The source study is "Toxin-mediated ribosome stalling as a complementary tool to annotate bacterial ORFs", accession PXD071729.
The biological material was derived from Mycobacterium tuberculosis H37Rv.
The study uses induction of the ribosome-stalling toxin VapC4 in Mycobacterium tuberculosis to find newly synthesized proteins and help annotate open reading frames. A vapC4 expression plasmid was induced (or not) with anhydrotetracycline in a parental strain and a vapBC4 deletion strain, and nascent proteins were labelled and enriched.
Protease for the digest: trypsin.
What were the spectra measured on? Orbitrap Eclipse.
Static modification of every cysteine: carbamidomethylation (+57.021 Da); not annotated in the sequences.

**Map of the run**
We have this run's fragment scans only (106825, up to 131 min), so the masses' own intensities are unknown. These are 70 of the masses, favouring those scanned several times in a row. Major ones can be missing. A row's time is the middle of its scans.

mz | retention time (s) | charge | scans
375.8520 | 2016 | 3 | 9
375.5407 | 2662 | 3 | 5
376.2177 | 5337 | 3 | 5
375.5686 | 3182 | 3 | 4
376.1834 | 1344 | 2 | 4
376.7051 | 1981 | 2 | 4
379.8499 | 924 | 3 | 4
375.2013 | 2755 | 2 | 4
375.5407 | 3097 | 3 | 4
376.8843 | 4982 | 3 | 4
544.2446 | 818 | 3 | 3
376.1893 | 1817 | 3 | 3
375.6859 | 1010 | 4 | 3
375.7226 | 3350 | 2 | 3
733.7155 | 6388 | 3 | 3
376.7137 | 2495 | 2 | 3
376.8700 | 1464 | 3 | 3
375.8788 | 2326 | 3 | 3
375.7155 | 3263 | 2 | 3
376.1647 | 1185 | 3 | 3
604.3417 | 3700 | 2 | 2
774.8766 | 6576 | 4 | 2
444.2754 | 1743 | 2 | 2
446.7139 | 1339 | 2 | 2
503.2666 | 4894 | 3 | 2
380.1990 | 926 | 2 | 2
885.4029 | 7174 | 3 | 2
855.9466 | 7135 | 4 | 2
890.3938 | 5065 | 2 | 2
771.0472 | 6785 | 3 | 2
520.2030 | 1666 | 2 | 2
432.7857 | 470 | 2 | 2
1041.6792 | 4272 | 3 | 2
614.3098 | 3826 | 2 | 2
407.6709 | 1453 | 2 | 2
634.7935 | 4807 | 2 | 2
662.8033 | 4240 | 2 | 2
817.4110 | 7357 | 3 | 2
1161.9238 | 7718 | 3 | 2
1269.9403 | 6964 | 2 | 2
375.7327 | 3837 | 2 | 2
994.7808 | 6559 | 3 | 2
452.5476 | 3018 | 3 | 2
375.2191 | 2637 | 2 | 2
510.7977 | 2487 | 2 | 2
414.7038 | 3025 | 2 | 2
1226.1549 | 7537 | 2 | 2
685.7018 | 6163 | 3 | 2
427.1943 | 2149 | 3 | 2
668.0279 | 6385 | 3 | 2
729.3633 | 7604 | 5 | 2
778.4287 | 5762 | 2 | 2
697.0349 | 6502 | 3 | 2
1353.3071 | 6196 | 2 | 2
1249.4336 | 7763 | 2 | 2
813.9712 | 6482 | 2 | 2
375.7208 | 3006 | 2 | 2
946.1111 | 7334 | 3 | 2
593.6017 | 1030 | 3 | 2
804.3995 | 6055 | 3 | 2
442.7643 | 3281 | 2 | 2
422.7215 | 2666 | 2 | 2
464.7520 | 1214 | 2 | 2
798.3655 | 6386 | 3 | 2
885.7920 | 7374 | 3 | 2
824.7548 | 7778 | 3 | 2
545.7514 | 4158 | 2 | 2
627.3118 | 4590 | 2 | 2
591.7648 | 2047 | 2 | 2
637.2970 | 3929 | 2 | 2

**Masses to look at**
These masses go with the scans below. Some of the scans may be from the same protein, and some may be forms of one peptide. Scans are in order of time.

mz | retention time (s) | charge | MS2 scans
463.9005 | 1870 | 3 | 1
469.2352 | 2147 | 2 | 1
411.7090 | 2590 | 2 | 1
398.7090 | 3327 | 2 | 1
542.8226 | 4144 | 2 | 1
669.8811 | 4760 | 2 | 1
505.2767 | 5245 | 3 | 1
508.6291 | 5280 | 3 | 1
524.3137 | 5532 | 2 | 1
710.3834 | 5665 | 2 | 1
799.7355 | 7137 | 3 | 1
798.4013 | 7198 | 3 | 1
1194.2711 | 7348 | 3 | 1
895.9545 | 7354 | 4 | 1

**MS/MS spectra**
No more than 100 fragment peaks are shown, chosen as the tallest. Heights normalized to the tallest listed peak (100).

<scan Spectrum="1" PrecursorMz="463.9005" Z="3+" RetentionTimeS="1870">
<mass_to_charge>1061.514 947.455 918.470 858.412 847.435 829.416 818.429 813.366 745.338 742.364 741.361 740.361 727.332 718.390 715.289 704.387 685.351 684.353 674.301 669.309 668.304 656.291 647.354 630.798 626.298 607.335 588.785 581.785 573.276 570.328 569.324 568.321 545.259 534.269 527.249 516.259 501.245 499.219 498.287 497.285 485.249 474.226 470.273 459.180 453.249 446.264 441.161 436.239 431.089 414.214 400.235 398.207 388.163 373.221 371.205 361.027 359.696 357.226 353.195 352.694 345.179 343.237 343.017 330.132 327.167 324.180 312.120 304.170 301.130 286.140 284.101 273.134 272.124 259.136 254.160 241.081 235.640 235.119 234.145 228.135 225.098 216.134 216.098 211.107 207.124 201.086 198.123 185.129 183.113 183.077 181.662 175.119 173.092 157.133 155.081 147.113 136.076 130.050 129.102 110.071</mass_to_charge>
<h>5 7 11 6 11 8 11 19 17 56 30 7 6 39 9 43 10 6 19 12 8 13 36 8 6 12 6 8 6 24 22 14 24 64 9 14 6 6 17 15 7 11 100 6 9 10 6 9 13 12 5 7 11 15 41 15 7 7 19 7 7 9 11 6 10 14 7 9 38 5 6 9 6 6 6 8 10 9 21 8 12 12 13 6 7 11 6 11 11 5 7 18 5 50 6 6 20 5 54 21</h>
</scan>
Leading candidate: LNTNENPHPPTR, probability 0.99
Source protein: Histidinol-phosphate aminotransferase (hisC, P9WML7)
Interpreted peaks: 175.119 y1, 373.221 y3, 470.273 y4, 235.640 y4++, 607.335 y5, 304.170 y5++, 704.387 y6, 352.694 y6++, 818.429 y7, 1061.514 y9, 581.785 y10++, 228.135 b2, 453.249 y4-NH3, 573.276 y10-NH3++, 211.107 b2-NH3, 668.304 b6-H2O, 110.071 imm H

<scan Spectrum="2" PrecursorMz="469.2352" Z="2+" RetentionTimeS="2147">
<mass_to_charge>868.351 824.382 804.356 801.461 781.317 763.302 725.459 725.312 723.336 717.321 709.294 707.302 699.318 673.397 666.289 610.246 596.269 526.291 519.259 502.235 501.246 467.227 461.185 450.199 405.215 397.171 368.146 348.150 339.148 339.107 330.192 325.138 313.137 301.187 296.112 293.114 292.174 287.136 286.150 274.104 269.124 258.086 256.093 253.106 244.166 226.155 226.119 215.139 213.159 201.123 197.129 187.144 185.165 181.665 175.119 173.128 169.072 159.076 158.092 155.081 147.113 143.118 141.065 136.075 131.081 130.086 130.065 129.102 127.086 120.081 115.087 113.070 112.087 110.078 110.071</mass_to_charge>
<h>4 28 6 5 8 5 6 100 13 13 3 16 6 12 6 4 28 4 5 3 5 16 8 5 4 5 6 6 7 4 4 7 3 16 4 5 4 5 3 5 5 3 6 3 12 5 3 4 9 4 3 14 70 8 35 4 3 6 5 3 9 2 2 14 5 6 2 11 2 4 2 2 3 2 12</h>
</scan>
Leading candidate: LVEEYER, probability 0.99
Source protein: ATP-dependent RNA helicase DeaD (deaD, P9WH05)
Interpreted peaks: 175.119 y1, 467.227 y3, 596.269 y4, 725.312 y5, 824.382 y6, 213.159 b2, 158.092 y1-NH3, 286.150 y2-H2O, 287.136 y2-NH3, 450.199 y3-NH3, 707.302 y5-H2O, 185.165 a2, 293.114 internal EY, 112.087 imm R-NH3, 136.075 imm Y

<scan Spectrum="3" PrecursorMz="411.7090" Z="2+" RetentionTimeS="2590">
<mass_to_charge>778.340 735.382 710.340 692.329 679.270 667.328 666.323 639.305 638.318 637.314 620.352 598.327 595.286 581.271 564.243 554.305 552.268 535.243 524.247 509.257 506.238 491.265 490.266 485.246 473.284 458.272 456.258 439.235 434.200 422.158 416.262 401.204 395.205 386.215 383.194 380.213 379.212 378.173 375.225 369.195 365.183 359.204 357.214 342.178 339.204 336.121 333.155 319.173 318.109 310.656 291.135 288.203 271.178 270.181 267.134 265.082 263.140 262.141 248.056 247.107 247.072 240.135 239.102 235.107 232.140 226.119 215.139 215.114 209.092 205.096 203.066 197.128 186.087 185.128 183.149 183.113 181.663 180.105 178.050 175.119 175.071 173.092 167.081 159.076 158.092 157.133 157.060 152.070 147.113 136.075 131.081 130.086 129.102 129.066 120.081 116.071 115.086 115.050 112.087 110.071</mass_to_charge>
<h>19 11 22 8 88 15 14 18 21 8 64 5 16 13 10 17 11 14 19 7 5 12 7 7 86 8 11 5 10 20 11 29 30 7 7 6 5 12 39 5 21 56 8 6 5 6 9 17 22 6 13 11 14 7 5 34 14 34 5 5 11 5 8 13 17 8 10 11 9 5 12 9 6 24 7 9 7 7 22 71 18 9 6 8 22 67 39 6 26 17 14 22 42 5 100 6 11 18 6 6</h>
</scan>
Leading candidate: SDFGQIR, probability 0.99
Source protein: ATP-dependent RNA helicase DeaD (deaD, P9WH05)
Interpreted peaks: 175.119 y1, 288.203 y2, 416.262 y3, 473.284 y4, 620.352 y5, 735.382 y6, 203.066 b2, 158.092 y1-NH3, 271.178 y2-NH3, 456.258 y4-NH3, 175.071 a2, 333.155 internal FGQ, 112.087 imm R-NH3, 120.081 imm F
Apparently also in the isolation window: VKEPIAAEYGR [z=3] - 232.140 y2, 357.214 b3, 395.205 y3, 524.247 y4, 595.286 y5, 666.323 y6

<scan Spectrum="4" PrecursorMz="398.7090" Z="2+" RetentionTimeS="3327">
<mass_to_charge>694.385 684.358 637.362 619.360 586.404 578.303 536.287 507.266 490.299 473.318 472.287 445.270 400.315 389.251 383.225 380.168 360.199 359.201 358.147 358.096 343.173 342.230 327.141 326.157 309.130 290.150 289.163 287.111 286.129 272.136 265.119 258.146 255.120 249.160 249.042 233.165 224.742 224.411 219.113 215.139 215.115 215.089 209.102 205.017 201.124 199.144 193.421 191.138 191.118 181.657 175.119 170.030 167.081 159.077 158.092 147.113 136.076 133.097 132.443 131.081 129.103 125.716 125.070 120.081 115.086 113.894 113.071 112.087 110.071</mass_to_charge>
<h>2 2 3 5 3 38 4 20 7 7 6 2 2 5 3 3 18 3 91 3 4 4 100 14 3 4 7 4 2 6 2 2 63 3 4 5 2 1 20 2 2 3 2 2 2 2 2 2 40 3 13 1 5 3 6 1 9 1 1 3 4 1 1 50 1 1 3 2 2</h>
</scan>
Leading candidate: AFAFAGGR, probability 0.99
Source protein: Histidinol-phosphate aminotransferase (hisC, P9WML7)
Interpreted peaks: 175.119 y1, 289.163 y3, 360.199 y4, 507.266 y5, 578.303 y6, 219.113 b2, 290.150 b3, 158.092 y1-NH3, 215.115 y2-NH3, 343.173 y4-NH3, 272.136 b3-H2O, 191.118 a2, 112.087 imm R-NH3, 120.081 imm F

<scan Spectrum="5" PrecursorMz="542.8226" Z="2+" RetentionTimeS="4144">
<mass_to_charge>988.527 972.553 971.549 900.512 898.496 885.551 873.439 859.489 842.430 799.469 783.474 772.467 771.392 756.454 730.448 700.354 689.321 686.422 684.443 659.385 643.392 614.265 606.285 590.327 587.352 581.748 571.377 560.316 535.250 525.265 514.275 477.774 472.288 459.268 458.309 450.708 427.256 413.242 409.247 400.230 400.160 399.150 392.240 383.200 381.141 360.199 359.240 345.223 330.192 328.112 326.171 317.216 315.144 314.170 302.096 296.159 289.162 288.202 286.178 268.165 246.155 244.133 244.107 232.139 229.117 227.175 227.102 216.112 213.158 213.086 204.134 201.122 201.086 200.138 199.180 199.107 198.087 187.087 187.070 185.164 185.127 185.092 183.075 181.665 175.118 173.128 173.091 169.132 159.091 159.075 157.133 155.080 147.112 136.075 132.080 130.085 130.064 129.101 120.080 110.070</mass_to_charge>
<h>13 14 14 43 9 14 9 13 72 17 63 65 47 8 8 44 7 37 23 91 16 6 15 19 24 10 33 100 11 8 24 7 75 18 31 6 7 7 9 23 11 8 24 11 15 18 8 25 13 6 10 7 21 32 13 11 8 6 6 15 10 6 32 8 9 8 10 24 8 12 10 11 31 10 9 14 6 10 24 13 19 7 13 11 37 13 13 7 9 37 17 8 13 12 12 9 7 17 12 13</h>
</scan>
Leading candidate: IATDLVPVTR, probability 0.99
Source protein: Histidinol-phosphate aminotransferase (hisC, P9WML7)
Interpreted peaks: 175.118 y1, 472.288 y4, 684.443 y6, 799.469 y7, 400.230 y7++, 900.512 y8, 971.549 y9, 185.127 b2, 286.178 b3, 477.774 y9-NH3++, 268.165 b3-H2O, 157.133 a2, 972.553 y9 13C
Apparently also in the isolation window: EAILVTVAGGR [z=2] - 201.086 b2, 232.139 y2, 289.162 y3, 314.170 b3, 360.199 y4, 427.256 b4, 459.268 y5, 560.316 y6, 659.385 y7, 772.467 y8, 885.551 y9

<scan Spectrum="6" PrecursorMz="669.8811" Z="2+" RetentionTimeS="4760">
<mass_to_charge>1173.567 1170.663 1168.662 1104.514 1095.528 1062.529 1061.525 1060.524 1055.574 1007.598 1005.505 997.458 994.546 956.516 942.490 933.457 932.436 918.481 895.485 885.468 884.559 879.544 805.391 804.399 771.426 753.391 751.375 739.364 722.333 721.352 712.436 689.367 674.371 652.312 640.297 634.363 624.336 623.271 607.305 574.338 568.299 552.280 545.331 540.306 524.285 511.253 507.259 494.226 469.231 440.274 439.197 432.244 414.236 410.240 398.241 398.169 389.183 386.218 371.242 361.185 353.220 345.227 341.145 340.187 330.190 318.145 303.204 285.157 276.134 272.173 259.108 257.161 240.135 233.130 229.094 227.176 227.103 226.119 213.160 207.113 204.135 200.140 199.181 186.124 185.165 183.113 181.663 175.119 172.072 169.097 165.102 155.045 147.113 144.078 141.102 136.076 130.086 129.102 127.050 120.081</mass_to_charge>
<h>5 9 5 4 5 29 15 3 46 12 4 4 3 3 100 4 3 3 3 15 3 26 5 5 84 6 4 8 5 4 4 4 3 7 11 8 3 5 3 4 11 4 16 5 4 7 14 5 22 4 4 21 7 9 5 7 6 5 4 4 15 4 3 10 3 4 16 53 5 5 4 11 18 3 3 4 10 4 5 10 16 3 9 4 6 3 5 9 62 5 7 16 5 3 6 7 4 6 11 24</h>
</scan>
Leading candidate: APYGAPQLAVPVR, probability 0.90
Source protein: Histidinol-phosphate aminotransferase (hisC, P9WML7)
Interpreted peaks: 175.119 y1, 371.242 y3, 879.544 y8, 440.274 y8++, 1007.598 y10, 1170.663 y11, 634.363 y12++, 169.097 b2, 389.183 b4, 257.161 y2-NH3, 141.102 a2, 361.185 a4, 136.076 imm Y
Apparently also in the isolation window: GNLLGNPEIEVGK [z=2] - 147.113 y1, 172.072 b2, 204.135 y2, 285.157 b3, 303.204 y3, 398.241 b4, 432.244 y4, 545.331 y5, 674.371 y6, 771.426 y7, 885.468 y8, 942.490 y9, 1055.574 y10, 1168.662 y11

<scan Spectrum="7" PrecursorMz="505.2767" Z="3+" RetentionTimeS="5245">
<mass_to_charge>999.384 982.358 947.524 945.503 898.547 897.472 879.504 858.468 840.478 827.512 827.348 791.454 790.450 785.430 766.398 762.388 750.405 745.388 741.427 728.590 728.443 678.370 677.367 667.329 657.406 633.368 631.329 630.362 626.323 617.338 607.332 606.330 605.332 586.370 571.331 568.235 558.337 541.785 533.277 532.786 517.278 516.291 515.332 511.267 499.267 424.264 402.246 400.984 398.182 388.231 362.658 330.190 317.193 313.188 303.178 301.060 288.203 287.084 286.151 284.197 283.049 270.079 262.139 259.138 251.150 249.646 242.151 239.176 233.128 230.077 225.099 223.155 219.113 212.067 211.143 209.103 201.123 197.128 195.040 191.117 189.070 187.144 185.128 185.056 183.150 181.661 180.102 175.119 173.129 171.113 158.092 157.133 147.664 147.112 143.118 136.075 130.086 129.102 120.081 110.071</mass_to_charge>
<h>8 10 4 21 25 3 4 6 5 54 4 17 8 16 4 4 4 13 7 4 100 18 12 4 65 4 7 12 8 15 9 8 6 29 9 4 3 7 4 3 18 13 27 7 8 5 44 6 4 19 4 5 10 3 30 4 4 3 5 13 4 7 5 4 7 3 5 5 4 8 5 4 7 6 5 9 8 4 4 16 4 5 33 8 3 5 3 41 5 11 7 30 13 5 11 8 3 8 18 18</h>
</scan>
Leading candidate: LPYHLSSVTQAAAR, probability 0.99
Source protein: Histidinol-phosphate aminotransferase (hisC, P9WML7)
Interpreted peaks: 175.119 y1, 317.193 y3, 388.231 y4, 516.291 y5, 617.338 y6, 211.143 b2, 511.267 b4, 897.472 b8, 158.092 y1-NH3, 785.430 y8-H2O, 606.330 b5-H2O, 626.323 b12-NH3++, 183.150 a2, 499.267 p-H2O+++, 110.071 imm H, 136.075 imm Y
Apparently also in the isolation window: DNMAHSLDDLVQR [z=3] - 230.077 b2, 303.178 y2, 402.246 y3, 515.332 y4, 745.388 y6, 858.468 y7, 945.503 y8, 999.384 b9

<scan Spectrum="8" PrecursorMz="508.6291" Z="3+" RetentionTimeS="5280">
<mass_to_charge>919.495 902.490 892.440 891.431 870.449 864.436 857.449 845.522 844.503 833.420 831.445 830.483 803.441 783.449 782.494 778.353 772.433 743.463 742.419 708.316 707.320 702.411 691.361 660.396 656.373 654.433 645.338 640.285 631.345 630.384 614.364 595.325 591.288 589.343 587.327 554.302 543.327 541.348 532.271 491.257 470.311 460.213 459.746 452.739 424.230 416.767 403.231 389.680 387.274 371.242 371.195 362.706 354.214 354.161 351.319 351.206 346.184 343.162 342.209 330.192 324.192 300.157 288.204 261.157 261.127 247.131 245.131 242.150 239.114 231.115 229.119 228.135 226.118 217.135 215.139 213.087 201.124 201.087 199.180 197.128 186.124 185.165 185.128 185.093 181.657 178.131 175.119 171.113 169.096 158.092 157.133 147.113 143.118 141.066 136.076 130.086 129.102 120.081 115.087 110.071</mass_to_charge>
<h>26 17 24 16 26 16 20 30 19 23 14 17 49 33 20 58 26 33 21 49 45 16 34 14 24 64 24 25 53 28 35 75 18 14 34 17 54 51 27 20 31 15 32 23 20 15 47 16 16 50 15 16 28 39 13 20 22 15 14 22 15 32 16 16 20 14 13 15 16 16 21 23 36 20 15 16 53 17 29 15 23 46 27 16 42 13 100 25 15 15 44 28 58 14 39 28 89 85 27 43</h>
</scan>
Against scan 6, this peptide measures about 185.12 Da heavier. Recurring here: that scan's y1 and y3. Shifted by that mass: scan 6's b2 to 354.214 (b4 here).
Leading candidate: GKAPYGAPQLAVPVR, probability 0.99
Source protein: Histidinol-phosphate aminotransferase (hisC, P9WML7)
Interpreted peaks: 175.119 y1, 371.242 y3, 470.311 y4, 541.348 y5, 654.433 y6, 782.494 y7, 186.124 b2, 354.214 b4, 645.338 b7, 870.449 b9, 158.092 y1-NH3, 169.096 b2-NH3, 120.081 b3-H2O++, 136.076 imm Y

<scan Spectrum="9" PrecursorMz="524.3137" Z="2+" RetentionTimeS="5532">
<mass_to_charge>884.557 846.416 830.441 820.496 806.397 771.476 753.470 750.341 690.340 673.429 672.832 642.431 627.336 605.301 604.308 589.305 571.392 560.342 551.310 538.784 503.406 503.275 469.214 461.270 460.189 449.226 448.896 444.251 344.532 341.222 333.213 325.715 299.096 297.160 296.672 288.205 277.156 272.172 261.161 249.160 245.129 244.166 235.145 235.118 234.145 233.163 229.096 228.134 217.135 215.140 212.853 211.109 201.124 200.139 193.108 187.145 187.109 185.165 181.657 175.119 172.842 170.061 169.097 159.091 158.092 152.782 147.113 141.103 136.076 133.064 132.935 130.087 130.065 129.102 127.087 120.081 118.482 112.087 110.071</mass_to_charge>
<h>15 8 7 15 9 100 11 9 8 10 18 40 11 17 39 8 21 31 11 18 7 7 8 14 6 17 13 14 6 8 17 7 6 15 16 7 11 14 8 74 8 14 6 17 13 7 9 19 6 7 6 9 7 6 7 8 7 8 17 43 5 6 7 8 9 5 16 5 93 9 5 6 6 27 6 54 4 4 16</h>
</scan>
Leading candidate: YLEAGILIR, probability 0.99
Source protein: Histidinol-phosphate aminotransferase (hisC, P9WML7)
Interpreted peaks: 175.119 y1, 288.205 y2, 571.392 y5, 642.431 y6, 771.476 y7, 884.557 y8, 277.156 b2, 158.092 y1-NH3, 753.470 y7-H2O, 249.160 a2, 112.087 imm R-NH3, 136.076 imm Y
Apparently also in the isolation window: TKNNYEFLVQVSK [z=3] - 147.113 y1, 234.145 y2, 333.213 y3, 461.270 y4, 560.342 y5, 673.429 y6, 750.341 b6, 820.496 y7

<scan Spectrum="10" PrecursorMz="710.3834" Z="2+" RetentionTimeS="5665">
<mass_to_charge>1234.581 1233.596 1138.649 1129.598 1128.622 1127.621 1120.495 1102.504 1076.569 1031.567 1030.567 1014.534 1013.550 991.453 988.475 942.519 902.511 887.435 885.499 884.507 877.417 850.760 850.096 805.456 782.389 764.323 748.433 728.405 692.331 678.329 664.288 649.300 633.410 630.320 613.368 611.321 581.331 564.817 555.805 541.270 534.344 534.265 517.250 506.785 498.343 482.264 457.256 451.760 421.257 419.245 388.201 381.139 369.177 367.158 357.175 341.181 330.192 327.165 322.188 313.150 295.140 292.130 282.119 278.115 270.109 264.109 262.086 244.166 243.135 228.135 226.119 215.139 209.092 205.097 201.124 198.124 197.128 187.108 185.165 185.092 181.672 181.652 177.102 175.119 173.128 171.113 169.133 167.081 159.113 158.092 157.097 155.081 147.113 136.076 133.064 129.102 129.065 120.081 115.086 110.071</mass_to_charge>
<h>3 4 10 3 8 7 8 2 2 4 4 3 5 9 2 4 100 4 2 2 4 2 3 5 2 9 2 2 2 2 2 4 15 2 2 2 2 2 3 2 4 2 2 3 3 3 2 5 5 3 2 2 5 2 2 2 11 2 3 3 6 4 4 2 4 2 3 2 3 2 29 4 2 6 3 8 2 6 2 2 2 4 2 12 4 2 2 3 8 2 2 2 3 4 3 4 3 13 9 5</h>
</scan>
Leading candidate: FGSPQPGDVIVFR selected as M+1, probability 0.90
Source protein: Signal peptidase I (lepB, P9WKA1)
Interpreted peaks: 175.119 y1, 322.188 y2, 421.257 y3, 534.344 y4, 633.410 y5, 748.433 y6, 805.456 y7, 902.511 y8, 451.760 y8++, 1030.567 y9, 1127.621 y10, 205.097 b2, 292.130 b3, 158.092 y1-NH3, 884.507 y8-H2O, 1013.550 y9-NH3, 506.785 y9-H2O++, 555.805 y10-NH3++, 177.102 a2, 155.081 internal PG, 157.097 internal SP-CO, 167.081 internal SP-H2O, 185.092 internal SP, 198.124 internal PQ-CO, 226.119 internal PQ, 270.109 internal PGD, 295.140 internal SPQ-H2O, 313.150 internal SPQ, 369.177 internal PGDV, 482.264 internal PGDVI, 581.331 internal PGDVIV, 120.081 imm F, 1031.567 y9 13C, 1128.622 y10 13C

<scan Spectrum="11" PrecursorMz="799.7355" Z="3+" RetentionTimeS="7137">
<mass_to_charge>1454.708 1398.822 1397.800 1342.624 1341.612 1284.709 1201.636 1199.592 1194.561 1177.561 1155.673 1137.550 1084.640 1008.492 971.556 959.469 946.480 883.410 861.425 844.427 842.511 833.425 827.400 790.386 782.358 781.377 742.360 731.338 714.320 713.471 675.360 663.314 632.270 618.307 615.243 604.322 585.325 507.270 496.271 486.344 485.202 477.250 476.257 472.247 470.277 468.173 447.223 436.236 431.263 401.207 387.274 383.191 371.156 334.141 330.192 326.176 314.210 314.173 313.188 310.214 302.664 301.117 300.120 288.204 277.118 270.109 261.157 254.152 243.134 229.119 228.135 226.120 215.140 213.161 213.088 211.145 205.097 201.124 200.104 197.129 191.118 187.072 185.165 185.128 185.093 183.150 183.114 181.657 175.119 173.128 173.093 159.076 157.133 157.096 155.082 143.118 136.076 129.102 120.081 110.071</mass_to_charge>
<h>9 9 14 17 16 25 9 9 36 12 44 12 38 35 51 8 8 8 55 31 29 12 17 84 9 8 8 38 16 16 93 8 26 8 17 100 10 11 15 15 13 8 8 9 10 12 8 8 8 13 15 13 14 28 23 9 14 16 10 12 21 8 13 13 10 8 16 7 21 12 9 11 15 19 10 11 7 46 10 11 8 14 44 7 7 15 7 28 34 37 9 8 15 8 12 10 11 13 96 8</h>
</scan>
Leading candidate: VIPSDANFVLFGEFADAPAAW(kyn)R, probability 0.85
Source protein: Histidinol-phosphate aminotransferase (hisC, P9WML7)
Interpreted peaks: 175.119 y1, 436.236 y3, 507.270 y4, 604.322 y5, 302.664 y5++, 675.360 y6, 790.386 y7, 861.425 y8, 1008.492 y9, 1137.550 y10, 1194.561 y11, 1341.612 y12, 1454.708 y13, 213.161 b2, 310.214 b3, 844.427 b8, 827.400 b8-NH3, 185.165 a2, 300.120 internal PSD, 301.117 internal DAN, 334.141 internal FGE, 371.156 internal PSDA, 447.223 internal LFGE, 485.202 internal PSDAN, 632.270 internal PSDANF, 120.081 imm F, 1342.624 y12 13C

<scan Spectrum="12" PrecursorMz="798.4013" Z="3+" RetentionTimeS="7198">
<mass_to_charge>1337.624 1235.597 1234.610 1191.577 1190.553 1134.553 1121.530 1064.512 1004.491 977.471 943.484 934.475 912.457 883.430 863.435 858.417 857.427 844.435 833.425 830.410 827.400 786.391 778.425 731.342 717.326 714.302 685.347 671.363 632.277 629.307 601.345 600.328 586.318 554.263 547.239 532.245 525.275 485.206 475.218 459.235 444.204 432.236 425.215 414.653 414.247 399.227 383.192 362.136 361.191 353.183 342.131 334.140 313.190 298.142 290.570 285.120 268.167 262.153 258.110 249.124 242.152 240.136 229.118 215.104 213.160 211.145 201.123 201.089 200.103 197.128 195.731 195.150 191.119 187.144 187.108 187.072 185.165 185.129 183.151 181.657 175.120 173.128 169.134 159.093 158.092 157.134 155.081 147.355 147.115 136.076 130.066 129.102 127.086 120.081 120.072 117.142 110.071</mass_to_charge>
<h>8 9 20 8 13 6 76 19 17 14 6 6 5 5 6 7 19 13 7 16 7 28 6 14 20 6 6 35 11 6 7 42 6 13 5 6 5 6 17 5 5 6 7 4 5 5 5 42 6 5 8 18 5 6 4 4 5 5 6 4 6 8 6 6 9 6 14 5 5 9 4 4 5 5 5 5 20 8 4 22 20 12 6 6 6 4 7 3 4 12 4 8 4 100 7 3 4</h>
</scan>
Relative to scan 11, this peptide measures about 4.00 Da lighter. Shared peaks include that scan's b2, b8 and y1. Moved by the same mass: scan 11's y3 to 432.236, y5 to 600.328, y6 to 671.363, y7 to 786.391, y8 to 857.427.
Leading candidate: VIPSDANFVLFGEFADAPAAWR, probability 0.99
Source protein: Histidinol-phosphate aminotransferase (hisC, P9WML7)
Interpreted peaks: 175.120 y1, 432.236 y3, 600.328 y5, 671.363 y6, 786.391 y7, 857.427 y8, 1004.491 y9, 1190.553 y11, 1337.624 y12, 213.160 b2, 844.435 b8, 943.484 b9, 158.092 y1-NH3, 195.150 b2-H2O, 827.400 b8-NH3, 185.165 a2, 240.136 internal APA, 258.110 internal ADA, 334.140 internal FGE, 120.081 imm F, 159.093 imm W

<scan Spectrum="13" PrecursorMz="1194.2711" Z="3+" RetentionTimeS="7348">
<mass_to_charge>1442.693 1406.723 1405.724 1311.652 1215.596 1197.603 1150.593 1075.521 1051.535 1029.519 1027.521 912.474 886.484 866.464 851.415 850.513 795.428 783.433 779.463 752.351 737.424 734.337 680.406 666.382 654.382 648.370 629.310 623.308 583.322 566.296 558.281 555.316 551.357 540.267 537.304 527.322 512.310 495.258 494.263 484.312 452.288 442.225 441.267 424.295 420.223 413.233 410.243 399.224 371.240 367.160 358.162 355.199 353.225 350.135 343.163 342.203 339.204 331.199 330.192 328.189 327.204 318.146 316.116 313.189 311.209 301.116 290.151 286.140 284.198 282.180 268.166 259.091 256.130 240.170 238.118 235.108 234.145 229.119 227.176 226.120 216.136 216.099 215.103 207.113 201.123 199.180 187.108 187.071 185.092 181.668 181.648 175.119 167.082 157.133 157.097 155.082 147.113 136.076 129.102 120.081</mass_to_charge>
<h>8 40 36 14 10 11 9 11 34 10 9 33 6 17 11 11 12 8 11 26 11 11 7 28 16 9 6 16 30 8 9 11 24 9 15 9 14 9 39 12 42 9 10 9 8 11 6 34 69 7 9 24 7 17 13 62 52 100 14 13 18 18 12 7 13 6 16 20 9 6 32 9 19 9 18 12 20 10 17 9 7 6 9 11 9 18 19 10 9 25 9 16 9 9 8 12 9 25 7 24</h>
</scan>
Leading candidate: LLDVAPGIAIVDEAYGEFSSQPSAVSLVEEYPSK, probability 0.99
Source protein: Histidinol-phosphate aminotransferase (hisC, P9WML7)
Interpreted peaks: 147.113 y1, 234.145 y2, 331.199 y3, 494.263 y4, 623.308 y5, 752.351 y6, 851.415 y7, 1051.535 y9, 1150.593 y10, 1405.724 y13, 227.176 b2, 342.203 b3, 441.267 b4, 512.310 b5, 666.382 b7, 779.463 b8, 850.513 b9, 129.102 y1-H2O, 216.136 y2-H2O, 313.189 y3-H2O, 157.097 y3-H2O++, 734.337 y6-H2O, 648.370 b7-H2O, 199.180 a2, 484.312 a5, 226.120 internal APG, 238.118 internal PSA-H2O, 256.130 internal PSA, 268.166 internal VAP, 284.198 internal AIV, 286.140 internal DVA, 316.116 internal DEA, 328.189 internal LDV, 339.204 internal APGI, 350.135 internal YGE, 355.199 internal PSAV, 358.162 internal VEE, 399.224 internal LDVA, 452.288 internal PGIAI, 551.357 internal PGIAIV, 555.316 internal PSAVSL, 120.081 imm F, 136.076 imm Y, 1406.723 y13 13C

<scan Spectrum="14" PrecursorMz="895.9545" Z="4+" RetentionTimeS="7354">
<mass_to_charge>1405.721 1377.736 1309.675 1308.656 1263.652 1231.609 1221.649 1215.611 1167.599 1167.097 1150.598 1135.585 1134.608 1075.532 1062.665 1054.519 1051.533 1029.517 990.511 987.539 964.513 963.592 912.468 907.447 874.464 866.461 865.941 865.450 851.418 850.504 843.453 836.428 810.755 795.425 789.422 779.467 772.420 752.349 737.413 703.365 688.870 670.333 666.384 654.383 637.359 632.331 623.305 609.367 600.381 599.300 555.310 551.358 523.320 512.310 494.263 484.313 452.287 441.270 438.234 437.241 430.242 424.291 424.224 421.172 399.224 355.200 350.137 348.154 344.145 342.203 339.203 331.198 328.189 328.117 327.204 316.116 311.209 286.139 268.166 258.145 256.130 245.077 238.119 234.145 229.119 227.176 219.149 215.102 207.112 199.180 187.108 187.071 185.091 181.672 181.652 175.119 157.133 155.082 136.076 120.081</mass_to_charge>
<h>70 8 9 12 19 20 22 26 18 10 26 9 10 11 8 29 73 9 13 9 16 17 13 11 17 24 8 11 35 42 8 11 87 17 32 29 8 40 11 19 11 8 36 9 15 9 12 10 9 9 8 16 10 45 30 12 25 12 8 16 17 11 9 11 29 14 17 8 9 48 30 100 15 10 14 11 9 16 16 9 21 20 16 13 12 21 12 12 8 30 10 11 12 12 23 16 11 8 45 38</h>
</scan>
The same neutral mass as scan 13, in a different charge state and at about the same time. The peaks in common include that scan's y3, y4, y5, y6, y7, y9, y10 and y13.
Leading candidate: LLDVAPGIAIVDEAYGEFSSQPSAVSLVEEYPSK, probability 0.99
Source protein: Histidinol-phosphate aminotransferase (hisC, P9WML7)
Interpreted peaks: 234.145 y2, 331.198 y3, 494.263 y4, 623.305 y5, 752.349 y6, 851.418 y7, 1051.533 y9, 1150.598 y10, 1221.649 y11, 1308.656 y12, 1405.721 y13, 703.365 y13++, 227.176 b2, 342.203 b3, 441.270 b4, 512.310 b5, 609.367 b6, 666.384 b7, 779.467 b8, 850.504 b9, 963.592 b10, 1062.665 b11, 199.180 a2, 484.313 a5, 155.082 internal PG, 185.091 internal PS, 187.071 internal GE, 187.108 internal VS, 215.102 internal DV, 229.119 internal LD, 238.119 internal PSA-H2O, 245.077 internal DE, 256.130 internal PSA, 268.166 internal VAP, 286.139 internal DVA, 316.116 internal DEA, 328.189 internal LDV, 339.203 internal APGI, 344.145 internal VDE, 348.154 internal YPS, 350.137 internal YGE, 399.224 internal LDVA, 421.172 internal EAYG, 452.287 internal PGIAI, 551.358 internal PGIAIV, 120.081 imm F, 136.076 imm Y
Apparently also in the isolation window: SGLPPLESIPTLADEIFAMM(ox)KPSAR [z=3] - 175.119 y1, 258.145 b3, 355.200 b4, 430.242 y4, 907.447 y8, 1054.519 y9, 1167.599 y10

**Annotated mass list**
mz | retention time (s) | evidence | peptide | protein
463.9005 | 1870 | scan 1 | LNTNENPHPPTR | hisC
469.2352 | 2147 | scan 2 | LVEEYER | deaD
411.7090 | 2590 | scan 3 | SDFGQIR | deaD
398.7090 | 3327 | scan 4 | AFAFAGGR | hisC
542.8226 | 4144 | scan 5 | IATDLVPVTR | hisC
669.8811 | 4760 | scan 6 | APYGAPQLAVPVR | hisC
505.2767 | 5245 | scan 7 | LPYHLSSVTQAAAR | hisC
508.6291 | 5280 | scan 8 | GKAPYGAPQLAVPVR | hisC
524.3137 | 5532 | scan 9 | YLEAGILIR | hisC
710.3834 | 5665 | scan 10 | FGSPQPGDVIVFR selected as M+1 | lepB
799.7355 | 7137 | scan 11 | VIPSDANFVLFGEFADAPAAW(kyn)R | hisC
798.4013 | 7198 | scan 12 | VIPSDANFVLFGEFADAPAAWR | hisC
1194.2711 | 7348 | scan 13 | LLDVAPGIAIVDEAYGEFSSQPSAVSLVEEYPSK | hisC
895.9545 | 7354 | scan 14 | LLDVAPGIAIVDEAYGEFSSQPSAVSLVEEYPSK | hisC

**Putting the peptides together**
- Scans 1, 4, 5, 6, 7, 8, 9, 11, 12, 13 and 14: 9 peptides of Histidinol-phosphate aminotransferase (hisC, P9WML7). These scans cover residues 21-47, 190-223, 233-240, 259-272, 306-327, 329-337 and 365-374 of its 380 residues.
- Scans 2 and 3: 2 peptides of ATP-dependent RNA helicase DeaD (deaD, P9WH05). These scans cover residues 411-417 and 500-506 of its 563 residues.